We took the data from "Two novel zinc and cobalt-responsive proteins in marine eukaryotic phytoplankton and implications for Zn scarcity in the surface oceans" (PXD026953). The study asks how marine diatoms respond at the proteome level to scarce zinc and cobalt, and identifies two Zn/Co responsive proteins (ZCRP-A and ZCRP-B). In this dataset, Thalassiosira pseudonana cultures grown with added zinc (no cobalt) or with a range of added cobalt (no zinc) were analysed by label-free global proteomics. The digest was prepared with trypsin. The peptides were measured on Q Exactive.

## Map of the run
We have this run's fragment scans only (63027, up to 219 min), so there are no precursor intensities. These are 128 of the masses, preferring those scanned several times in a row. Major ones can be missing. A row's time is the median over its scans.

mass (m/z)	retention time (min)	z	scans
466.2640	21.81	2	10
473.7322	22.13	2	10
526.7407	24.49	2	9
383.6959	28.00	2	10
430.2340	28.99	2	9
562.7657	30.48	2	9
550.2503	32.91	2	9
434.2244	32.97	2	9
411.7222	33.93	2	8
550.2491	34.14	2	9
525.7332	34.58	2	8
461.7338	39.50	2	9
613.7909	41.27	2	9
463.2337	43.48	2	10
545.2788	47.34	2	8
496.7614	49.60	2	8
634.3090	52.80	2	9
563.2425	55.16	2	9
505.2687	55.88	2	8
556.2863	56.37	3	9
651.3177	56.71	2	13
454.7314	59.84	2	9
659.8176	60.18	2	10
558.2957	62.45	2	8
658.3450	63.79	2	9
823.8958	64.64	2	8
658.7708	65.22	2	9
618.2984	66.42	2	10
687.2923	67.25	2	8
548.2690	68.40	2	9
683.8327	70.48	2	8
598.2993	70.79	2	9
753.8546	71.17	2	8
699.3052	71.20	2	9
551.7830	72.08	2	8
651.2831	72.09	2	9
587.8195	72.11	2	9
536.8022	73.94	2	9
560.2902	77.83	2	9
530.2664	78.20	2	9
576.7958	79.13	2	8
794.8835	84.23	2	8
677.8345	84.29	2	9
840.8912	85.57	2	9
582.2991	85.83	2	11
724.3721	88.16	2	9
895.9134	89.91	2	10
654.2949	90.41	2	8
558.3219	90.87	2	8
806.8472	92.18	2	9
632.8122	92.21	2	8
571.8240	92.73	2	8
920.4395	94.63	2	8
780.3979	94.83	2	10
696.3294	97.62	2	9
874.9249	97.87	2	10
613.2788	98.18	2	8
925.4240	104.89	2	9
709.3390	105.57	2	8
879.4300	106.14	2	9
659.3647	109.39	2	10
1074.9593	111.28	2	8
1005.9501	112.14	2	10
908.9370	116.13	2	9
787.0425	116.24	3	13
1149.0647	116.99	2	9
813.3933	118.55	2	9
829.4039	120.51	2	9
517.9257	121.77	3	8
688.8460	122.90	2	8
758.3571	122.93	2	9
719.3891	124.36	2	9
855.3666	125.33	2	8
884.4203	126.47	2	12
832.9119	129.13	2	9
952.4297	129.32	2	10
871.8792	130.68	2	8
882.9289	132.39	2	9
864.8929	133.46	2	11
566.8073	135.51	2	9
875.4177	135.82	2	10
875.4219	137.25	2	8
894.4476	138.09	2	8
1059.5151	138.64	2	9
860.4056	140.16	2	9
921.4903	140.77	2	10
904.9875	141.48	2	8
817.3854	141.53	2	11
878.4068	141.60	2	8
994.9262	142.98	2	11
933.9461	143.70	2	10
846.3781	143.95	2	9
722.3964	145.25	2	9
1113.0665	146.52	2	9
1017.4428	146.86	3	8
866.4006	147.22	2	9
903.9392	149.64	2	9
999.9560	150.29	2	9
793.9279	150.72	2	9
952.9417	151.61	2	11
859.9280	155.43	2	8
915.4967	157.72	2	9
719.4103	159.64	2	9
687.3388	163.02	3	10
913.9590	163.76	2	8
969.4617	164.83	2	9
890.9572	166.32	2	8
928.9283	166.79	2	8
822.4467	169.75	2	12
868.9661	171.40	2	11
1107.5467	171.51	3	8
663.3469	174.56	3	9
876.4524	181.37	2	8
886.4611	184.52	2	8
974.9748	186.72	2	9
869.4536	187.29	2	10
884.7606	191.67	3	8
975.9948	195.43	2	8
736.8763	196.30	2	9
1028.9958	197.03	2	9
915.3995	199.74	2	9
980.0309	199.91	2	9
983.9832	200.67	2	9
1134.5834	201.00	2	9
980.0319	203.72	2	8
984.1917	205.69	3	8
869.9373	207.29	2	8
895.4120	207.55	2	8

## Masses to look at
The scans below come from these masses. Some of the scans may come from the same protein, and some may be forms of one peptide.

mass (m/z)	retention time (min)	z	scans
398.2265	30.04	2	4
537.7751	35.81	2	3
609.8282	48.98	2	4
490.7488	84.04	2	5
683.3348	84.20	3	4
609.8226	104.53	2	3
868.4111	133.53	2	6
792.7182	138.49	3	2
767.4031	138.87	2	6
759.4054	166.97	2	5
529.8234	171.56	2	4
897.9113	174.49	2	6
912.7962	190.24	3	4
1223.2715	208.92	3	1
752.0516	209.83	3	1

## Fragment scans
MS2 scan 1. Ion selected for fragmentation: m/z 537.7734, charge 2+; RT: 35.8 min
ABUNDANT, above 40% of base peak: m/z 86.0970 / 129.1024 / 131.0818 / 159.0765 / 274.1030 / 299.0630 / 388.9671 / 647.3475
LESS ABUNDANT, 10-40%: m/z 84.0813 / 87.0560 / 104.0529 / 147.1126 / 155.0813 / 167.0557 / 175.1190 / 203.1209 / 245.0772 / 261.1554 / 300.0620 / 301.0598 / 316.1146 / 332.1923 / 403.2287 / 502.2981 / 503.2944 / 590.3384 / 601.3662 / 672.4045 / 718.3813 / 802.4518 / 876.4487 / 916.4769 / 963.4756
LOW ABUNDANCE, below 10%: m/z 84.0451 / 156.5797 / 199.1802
Best hit: SADEAVVAANK
Assignment confidence: 99%
Other contenders: nothing close
Source protein: Acetyl-coa carboxylase (ACC, B5YMF5, Thalassiosira pseudonana)
Ions assigned: 84.05 immonium E-H2O; 84.08 immonium K-NH3; 87.06 immonium N; 129.10 y1-H2O+; 131.08 a2+; 147.11 y1+; 159.08 b2+; 261.16 y2+; 274.10 b3+; 316.11 internal-ADE; 332.19 y3+; 403.23 y4+; 502.30 y5+; 601.37 y6+; 672.40 y7+; 916.48 y9+

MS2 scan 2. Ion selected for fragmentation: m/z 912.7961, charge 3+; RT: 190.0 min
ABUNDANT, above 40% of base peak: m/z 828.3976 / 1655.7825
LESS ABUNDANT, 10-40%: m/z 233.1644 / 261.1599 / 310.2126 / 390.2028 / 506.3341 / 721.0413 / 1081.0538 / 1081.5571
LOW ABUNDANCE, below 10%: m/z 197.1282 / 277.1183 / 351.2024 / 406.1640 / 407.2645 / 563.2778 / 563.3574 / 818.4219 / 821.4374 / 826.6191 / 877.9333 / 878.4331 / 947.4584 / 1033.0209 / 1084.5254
Best hit: IFEEGPPVIVPPETFHEMELAAQR
Assignment confidence: 90%
Other contenders: nothing close
Source protein: Acetyl-coa carboxylase (ACC, B5YMF5, Thalassiosira pseudonana)
Ions assigned: 197.13 internal-PV; 233.16 a2+; 261.16 b2+; 277.12 internal-FE; 310.21 internal-PVI; 351.20 internal-GPPV; 390.20 b3+; 406.16 internal-FEE; 407.26 internal-PPVI; 506.33 internal-PPVIV; 818.42 y7+; 828.40 y14++; 877.93 y15++; 878.43 y15++ M+1; 947.46 y8+; 1081.05 y19++; 1081.56 y19++ M+1; 1084.53 y9+; 1655.78 y14+

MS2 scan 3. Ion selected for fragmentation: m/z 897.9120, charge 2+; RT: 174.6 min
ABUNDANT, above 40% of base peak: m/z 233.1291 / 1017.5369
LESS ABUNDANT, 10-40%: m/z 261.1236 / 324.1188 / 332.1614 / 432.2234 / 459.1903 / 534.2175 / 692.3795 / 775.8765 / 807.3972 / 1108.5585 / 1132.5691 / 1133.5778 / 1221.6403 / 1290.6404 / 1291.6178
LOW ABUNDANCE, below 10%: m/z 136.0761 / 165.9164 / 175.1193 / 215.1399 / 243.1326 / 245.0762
Best hit: EDPYGTDPIDFLQER
Assignment confidence: 99%
Other contenders: nothing close
Source protein: Acetyl-coa carboxylase (ACC, B5YMF5, Thalassiosira pseudonana)
Ions assigned: 136.08 immonium Y; 175.12 y1+; 233.13 internal-PY-CO; 245.08 b2+; 261.12 internal-PY; 324.12 b3-H2O+; 432.22 y3+; 534.22 internal-PYGTD; 692.38 y5+; 775.88 y13++; 807.40 y6+; 1017.54 y8+; 1132.57 y9+; 1290.64 y11+

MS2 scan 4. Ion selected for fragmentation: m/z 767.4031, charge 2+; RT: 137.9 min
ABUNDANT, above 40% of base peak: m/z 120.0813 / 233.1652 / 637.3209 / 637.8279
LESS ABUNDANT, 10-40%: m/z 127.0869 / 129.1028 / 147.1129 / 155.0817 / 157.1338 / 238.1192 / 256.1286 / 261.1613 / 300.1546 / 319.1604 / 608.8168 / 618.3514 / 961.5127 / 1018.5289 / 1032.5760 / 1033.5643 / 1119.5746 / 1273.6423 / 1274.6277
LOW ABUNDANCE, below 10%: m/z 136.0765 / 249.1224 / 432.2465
Best hit: FIGPTGPVM(ox)SVLGDK
Assignment confidence: 99%
Other contenders: nothing close
Source protein: Acetyl-coa carboxylase (ACC, B5YMF5, Thalassiosira pseudonana)
Ions assigned: 120.08 immonium F; 127.09 internal-GP-CO; 129.10 y1-H2O+; 147.11 y1+; 155.08 internal-GP; 233.17 a2+; 238.12 internal-GPT-H2O; 256.13 internal-GPT; 261.16 b2+; 319.16 y3+; 432.25 y4+; 608.82 y12++; 618.35 y6+; 637.32 y13++; 637.83 y13++ M+1; 961.51 y9+; 1018.53 y10+; 1119.57 y11+; 1273.64 y13+

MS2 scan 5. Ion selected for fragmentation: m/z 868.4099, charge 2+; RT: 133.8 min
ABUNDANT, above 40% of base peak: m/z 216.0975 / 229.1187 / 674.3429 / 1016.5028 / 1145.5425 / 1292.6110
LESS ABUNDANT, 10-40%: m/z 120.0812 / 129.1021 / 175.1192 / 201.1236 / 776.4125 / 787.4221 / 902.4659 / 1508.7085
Best hit: VESQFENDIADDVVR
Assignment confidence: 99%
Other contenders: nothing close
Source protein: Acetyl-coa carboxylase (ACC, B5YMF5, Thalassiosira pseudonana)
Ions assigned: 120.08 immonium F; 175.12 y1+; 201.12 a2+; 216.10 internal-SQ; 229.12 b2+; 674.34 y6+; 787.42 y7+; 902.47 y8+; 1016.50 y9+; 1145.54 y10+; 1292.61 y11+

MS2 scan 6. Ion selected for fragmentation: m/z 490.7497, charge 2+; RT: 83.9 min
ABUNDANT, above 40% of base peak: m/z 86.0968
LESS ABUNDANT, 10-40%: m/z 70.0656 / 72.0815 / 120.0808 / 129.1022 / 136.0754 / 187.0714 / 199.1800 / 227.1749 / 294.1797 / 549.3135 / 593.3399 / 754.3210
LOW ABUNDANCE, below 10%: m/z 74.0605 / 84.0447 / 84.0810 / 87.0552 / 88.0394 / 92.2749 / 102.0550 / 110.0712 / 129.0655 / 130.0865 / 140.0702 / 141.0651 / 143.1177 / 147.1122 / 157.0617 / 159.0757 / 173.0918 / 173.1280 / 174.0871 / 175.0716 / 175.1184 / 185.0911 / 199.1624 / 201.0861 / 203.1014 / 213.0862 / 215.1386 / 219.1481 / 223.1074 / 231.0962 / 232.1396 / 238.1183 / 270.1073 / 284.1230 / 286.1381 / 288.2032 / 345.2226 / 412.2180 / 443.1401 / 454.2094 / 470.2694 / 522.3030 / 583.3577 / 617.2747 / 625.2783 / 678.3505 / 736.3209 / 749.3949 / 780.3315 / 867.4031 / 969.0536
Best hit: LLETDDFK
Assignment confidence: 95%
Other contenders: nothing close
Source protein: Acetyl-coa carboxylase (ACC, B5YMF5, Thalassiosira pseudonana)
Ions assigned: 74.06 immonium T; 84.04 immonium E-H2O; 84.08 immonium K-NH3; 86.10 immonium L/I; 88.04 immonium D; 102.06 immonium E; 120.08 immonium F; 129.10 y1-H2O+; 130.09 y1-NH3+; 147.11 y1+; 199.18 a2+; 203.10 internal-ET-CO; 213.09 internal-ET-H2O; 227.17 b2+; 231.10 internal-ET; 294.18 y2+; 625.28 y5+; 754.32 y6+; 867.40 y7+

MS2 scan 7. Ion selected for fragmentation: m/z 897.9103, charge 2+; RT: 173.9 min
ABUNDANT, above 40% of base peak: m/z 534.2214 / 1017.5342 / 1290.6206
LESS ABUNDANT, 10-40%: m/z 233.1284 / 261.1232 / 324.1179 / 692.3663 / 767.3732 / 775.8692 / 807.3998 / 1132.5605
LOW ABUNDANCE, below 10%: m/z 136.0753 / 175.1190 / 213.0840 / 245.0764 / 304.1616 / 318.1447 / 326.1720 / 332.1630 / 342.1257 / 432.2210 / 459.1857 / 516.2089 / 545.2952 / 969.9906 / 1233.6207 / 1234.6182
The same precursor as scan 3. The peaks in common include scan 3's y1+, y3+, y5+, y6+, y8+, y9+, y11+ and y13++.
Best hit: EDPYGTDPIDFLQER
Assignment confidence: 99%
Other contenders: nothing close
Source protein: Acetyl-coa carboxylase (ACC, B5YMF5, Thalassiosira pseudonana)
Ions assigned: 136.08 immonium Y; 175.12 y1+; 233.13 internal-PY-CO; 245.08 b2+; 261.12 internal-PY; 304.16 y2+; 318.14 internal-PYG; 324.12 b3-H2O+; 326.17 internal-DPI; 342.13 b3+; 432.22 y3+; 534.22 internal-PYGTD; 545.30 y4+; 692.37 y5+; 767.37 y13-NH3++; 775.87 y13++; 807.40 y6+; 1017.53 y8+; 1132.56 y9+; 1233.62 y10+; 1234.62 y10+ M+1; 1290.62 y11+

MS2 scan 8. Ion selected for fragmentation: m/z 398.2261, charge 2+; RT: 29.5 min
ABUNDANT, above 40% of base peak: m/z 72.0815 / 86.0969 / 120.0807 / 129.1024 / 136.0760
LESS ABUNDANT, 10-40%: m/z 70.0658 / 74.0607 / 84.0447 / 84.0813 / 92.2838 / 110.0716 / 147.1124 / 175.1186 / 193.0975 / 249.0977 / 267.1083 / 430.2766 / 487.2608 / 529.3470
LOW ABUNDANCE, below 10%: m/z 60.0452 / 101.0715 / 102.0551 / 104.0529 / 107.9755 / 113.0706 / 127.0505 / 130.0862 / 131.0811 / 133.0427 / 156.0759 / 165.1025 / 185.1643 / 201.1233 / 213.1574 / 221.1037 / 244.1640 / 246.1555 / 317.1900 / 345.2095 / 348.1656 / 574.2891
Best hit: EHVIAAR
Assignment confidence: 99%
Other contenders: nothing close
Source protein: Acetyl-coa carboxylase (ACC, B5YMF5, Thalassiosira pseudonana)
Ions assigned: 72.08 immonium V; 84.04 immonium E-H2O; 86.10 immonium L/I; 102.06 a1+; 110.07 immonium H; 175.12 y1+; 185.16 internal-VI-CO; 213.16 internal-VI; 246.16 y2+; 249.10 b2-H2O+; 267.11 b2+; 317.19 y3+; 348.17 b3-H2O+; 430.28 y4+; 529.35 y5+

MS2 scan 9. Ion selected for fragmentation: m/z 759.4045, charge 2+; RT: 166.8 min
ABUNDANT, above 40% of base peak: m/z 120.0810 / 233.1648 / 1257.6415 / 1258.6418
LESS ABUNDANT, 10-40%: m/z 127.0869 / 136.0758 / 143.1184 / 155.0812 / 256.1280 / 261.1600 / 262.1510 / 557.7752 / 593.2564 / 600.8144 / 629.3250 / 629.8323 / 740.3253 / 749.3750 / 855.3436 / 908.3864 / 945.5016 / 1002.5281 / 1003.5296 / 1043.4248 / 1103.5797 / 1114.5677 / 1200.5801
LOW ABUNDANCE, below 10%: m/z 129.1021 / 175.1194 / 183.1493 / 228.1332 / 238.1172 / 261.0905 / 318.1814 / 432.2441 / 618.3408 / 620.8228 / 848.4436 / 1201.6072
Compared with scan 4, the neutral mass is about 16.00 Da lighter. Shared peaks include that scan's b2+, y4+ and y6+. Shifted by that mass, divided by the ion's charge: that scan's y9+ to 945.50, y10+ to 1002.53, y11+ to 1103.58, y12++ to 600.81, y13+ to 1257.64.
Best hit: FIGPTGPVMSVLGDK
Assignment confidence: 99%
Other contenders: nothing close
Source protein: Acetyl-coa carboxylase (ACC, B5YMF5, Thalassiosira pseudonana)
Ions assigned: 120.08 immonium F; 127.09 internal-GP-CO; 129.10 y1-H2O+; 155.08 internal-GP; 233.16 a2+; 238.12 internal-GPT-H2O; 256.13 internal-GPT; 261.16 b2+; 318.18 b3+; 432.24 y4+; 600.81 y12++; 618.34 y6+; 620.82 y13-NH3++; 629.33 y13++; 629.83 y13++ M+1; 749.38 y7+; 848.44 y8+; 945.50 y9+; 1002.53 y10+; 1003.53 y10+ M+1; 1103.58 y11+; 1257.64 y13+; 1258.64 y13+ M+1

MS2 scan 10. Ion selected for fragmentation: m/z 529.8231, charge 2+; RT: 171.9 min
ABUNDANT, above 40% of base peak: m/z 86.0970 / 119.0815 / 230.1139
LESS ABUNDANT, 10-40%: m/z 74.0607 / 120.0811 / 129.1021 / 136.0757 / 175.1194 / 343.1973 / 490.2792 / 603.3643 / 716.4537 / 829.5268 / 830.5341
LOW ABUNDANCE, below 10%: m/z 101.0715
Best hit: TQLLLAMIR
Assignment confidence: 99%
Other contenders: nothing close
Source protein: Acetyl-coa carboxylase (ACC, B5YMF5, Thalassiosira pseudonana)
Ions assigned: 74.06 a1+; 86.10 immonium L/I; 101.07 immonium Q; 175.12 y1+; 230.11 b2+; 343.20 b3+; 490.28 y4+; 603.36 y5+; 716.45 y6+; 829.53 y7+

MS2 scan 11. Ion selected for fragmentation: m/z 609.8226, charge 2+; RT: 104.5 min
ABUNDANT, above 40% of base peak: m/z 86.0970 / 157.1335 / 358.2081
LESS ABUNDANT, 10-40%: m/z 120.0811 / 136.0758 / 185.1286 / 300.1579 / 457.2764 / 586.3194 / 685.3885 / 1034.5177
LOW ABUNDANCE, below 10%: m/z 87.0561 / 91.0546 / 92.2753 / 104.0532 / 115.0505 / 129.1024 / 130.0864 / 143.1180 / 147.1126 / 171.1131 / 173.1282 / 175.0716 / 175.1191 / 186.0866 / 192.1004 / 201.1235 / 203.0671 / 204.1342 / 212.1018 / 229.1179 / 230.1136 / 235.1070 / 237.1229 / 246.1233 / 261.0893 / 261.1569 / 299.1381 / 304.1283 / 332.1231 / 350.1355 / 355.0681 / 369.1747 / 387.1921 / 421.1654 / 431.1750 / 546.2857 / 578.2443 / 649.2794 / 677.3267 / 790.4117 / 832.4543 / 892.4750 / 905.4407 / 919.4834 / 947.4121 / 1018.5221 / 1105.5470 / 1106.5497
Best hit: LADSFVEVPGGK
Assignment confidence: 99%
Other contenders: nothing close
Source protein: Acetyl-coa carboxylase (ACC, B5YMF5, Thalassiosira pseudonana)
Ions assigned: 86.10 immonium L/I; 87.06 internal-GG-CO; 115.05 internal-GG; 120.08 immonium F; 129.10 y1-H2O+; 130.09 y1-NH3+; 147.11 y1+; 157.13 a2+; 175.07 internal-DS-CO; 185.13 b2+; 201.12 internal-VE-CO; 203.07 internal-DS; 204.13 y2+; 212.10 internal-PGG; 229.12 internal-VE; 235.11 internal-SF; 261.16 y3+; 300.16 b3+; 332.12 internal-DSF-H2O; 350.14 internal-DSF; 358.21 y4+; 369.17 b4-H2O+; 387.19 b4+; 457.28 y5+; 586.32 y6+; 685.39 y7+; 832.45 y8+; 919.48 y9+; 1034.52 y10+; 1105.55 y11+; 1106.55 y11+ M+1

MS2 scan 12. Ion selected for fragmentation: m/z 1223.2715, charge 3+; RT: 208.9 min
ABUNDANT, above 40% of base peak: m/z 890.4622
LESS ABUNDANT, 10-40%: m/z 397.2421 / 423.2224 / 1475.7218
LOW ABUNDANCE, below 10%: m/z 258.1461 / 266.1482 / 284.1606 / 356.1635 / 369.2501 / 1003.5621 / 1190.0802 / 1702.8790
Best hit: VPSIPWSGSFGGPDDGPLQANLNAEGTIPQEIFEK
Assignment confidence: 60%
Other contenders: nothing close
Source protein: Acetyl-coa carboxylase (ACC, B5YMF5, Thalassiosira pseudonana), if the peptide is right
Ions assigned: 258.15 y2-H2O+; 266.15 b3-H2O+; 284.16 b3+; 369.25 a4+; 397.24 b4+; 423.22 y3+; 890.46 y7+; 1003.56 y8+; 1475.72 y13+; 1702.88 y15+

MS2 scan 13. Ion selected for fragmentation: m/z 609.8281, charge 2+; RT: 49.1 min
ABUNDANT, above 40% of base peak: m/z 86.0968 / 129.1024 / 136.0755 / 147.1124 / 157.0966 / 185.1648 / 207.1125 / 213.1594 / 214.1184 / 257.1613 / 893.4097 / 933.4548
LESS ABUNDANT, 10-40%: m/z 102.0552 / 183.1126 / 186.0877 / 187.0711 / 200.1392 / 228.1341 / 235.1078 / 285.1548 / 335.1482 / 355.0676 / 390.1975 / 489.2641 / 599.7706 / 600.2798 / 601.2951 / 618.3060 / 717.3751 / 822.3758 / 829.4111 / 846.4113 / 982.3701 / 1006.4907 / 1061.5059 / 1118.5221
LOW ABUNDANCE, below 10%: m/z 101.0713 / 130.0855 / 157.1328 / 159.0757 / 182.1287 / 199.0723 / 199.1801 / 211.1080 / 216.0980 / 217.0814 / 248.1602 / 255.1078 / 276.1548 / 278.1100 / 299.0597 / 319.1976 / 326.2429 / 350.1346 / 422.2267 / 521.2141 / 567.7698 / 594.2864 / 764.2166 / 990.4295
Best hit: VLIANNGM(ox)AATK
Assignment confidence: 99%
Other contenders: nothing close
Source protein: Acetyl-coa carboxylase (ACC, B5YMF5, Thalassiosira pseudonana)
Ions assigned: 86.10 immonium L/I; 129.10 y1-H2O+; 130.09 y1-NH3+; 147.11 y1+; 185.16 a2+; 213.16 b2+; 248.16 y2+; 319.20 y3+; 326.24 b3+; 594.29 y6+; 822.38 y8+; 829.41 b8+; 893.41 y9+; 1006.49 y10+
Probably mixed in: VGGASEVEVNEK [z=2] - 157.10 b2+; 214.12 b3+; 276.15 y2+; 285.15 b4+; 390.20 y3+; 489.26 y4+; 618.31 y5+; 717.38 y6+; 933.45 y8+; 1061.51 y10+; 1118.52 y11+

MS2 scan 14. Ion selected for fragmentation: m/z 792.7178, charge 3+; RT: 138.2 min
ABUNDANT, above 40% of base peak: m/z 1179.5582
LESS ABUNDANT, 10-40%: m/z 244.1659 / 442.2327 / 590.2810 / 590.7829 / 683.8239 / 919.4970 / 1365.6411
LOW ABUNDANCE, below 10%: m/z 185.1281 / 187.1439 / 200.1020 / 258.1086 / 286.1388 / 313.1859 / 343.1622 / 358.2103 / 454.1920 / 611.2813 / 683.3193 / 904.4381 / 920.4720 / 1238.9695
Best hit: IAQEQGVDAVWPGWGHASENPK
Assignment confidence: 90%
Other contenders: nothing close
Source protein: Acetyl-coa carboxylase (ACC, B5YMF5, Thalassiosira pseudonana)
Ions assigned: 185.13 b2+; 200.10 internal-AQ; 244.17 y2+; 258.11 internal-QE; 286.14 internal-VDA; 313.19 b3+; 343.16 internal-GVDA; 358.21 y3+; 442.23 b4+; 590.28 y11++; 590.78 y11++ M+1; 683.32 y12++; 683.82 y12++ M+1; 1179.56 y11+; 1365.64 y12+

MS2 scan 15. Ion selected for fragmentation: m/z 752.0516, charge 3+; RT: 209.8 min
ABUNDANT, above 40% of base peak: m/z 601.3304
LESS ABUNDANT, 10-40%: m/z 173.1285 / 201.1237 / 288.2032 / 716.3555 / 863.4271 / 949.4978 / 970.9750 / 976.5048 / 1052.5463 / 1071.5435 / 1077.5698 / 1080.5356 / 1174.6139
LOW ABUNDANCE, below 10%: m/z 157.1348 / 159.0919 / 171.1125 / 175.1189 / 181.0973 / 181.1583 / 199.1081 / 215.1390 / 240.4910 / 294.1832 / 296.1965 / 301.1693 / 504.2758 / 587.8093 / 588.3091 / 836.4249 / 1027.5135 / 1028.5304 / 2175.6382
Best hit: LSLDGNTILMPTIFDPSELR + a sodium ion in place of a proton (+21.982 Da) (site open)
Assignment confidence: 90%
Other contenders: nothing close
Source protein: Acetyl-coa carboxylase (ACC, B5YMF5, Thalassiosira pseudonana)
Ions assigned: 171.11 internal-PT-CO; 173.13 a2+; 175.12 y1+; 181.10 internal-PT-H2O; 199.11 internal-PT; 201.12 b2+; 215.14 internal-TI; 288.20 y2+; 296.20 b3-H2O+; 301.17 y5++; 504.28 y4+; 587.81 y10++; 588.31 y10++ M+1; 601.33 y5+; 716.36 y6+; 863.43 y7+; 949.50 b9+; 970.98 y17++; 976.50 y8+; 1027.51 y18++; 1052.55 a10+; 1080.54 b10+; 1174.61 y10+

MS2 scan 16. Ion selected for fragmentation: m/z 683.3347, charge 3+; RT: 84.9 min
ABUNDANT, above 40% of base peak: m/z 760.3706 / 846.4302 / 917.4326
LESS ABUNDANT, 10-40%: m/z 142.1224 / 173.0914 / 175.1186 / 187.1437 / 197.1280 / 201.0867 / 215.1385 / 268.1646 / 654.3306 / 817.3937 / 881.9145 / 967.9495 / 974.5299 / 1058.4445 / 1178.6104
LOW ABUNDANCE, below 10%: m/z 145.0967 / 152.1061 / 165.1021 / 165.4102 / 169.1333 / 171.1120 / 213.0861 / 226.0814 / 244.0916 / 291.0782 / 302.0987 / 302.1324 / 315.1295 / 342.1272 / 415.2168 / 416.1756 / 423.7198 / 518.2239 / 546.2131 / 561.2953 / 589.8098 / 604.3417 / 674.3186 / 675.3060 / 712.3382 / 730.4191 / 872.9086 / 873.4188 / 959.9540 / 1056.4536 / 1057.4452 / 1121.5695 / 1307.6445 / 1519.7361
Best hit: ITAENPDEGFKPTSGSIER
Assignment confidence: 99%
Other contenders: nothing close
Source protein: Acetyl-coa carboxylase (ACC, B5YMF5, Thalassiosira pseudonana)
Ions assigned: 145.10 internal-TA-CO; 173.09 internal-TA; 175.12 y1+; 187.14 a2+; 197.13 b2-H2O+; 201.09 internal-AE; 213.09 internal-PD; 215.14 b2+; 226.08 internal-EN-H2O; 244.09 internal-EN; 268.16 b3-H2O+; 302.10 internal-DEG; 302.13 internal-TAE; 315.13 internal-AEN; 342.13 internal-PDE; 415.22 b4+; 416.18 internal-TAEN; 423.72 y8++; 561.30 y5+; 589.81 y11++; 654.33 y12++; 760.37 y14++; 817.39 y15++; 846.43 y8+; 881.91 y16++; 917.43 y17++; 967.95 y18++; 974.53 y9+; 1056.45 b10-H2O+; 1057.45 b10-NH3+; 1178.61 y11+; 1307.64 y12+; 1519.74 y14+

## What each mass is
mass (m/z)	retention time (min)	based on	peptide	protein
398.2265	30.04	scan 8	EHVIAAR	ACC
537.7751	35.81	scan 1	SADEAVVAANK	ACC
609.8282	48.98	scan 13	VLIANNGM(ox)AATK	ACC
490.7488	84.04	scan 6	LLETDDFK	ACC
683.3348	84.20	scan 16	ITAENPDEGFKPTSGSIER	ACC
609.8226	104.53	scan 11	LADSFVEVPGGK	ACC
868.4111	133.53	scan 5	VESQFENDIADDVVR	ACC
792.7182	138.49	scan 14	IAQEQGVDAVWPGWGHASENPK	ACC
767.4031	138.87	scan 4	FIGPTGPVM(ox)SVLGDK	ACC
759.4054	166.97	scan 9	FIGPTGPVMSVLGDK	ACC
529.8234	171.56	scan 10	TQLLLAMIR	ACC
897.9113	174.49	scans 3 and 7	EDPYGTDPIDFLQER	ACC
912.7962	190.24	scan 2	IFEEGPPVIVPPETFHEMELAAQR	ACC
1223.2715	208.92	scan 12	VPSIPWSGSFGGPDDGPLQANLNAEGTIPQEIFEK (uncertain)	ACC, if the peptide is right
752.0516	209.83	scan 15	LSLDGNTILMPTIFDPSELR + a sodium ion in place of a proton (+21.982 Da) (site open)	ACC

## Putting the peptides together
- Scans 1, 2, 3, 4, 5, 6, 7, 8, 9, 10, 11, 13, 14, 15 and 16: 13 peptides of Acetyl-coa carboxylase (ACC, B5YMF5, Thalassiosira pseudonana). These scans cover residues 99-110, 149-160, 174-195, 207-221, 272-282, 368-391, 465-479, 485-510, 579-586, 719-738, 876-890 and 917-925 of its 2088 residues. Scan 12 may belong here too.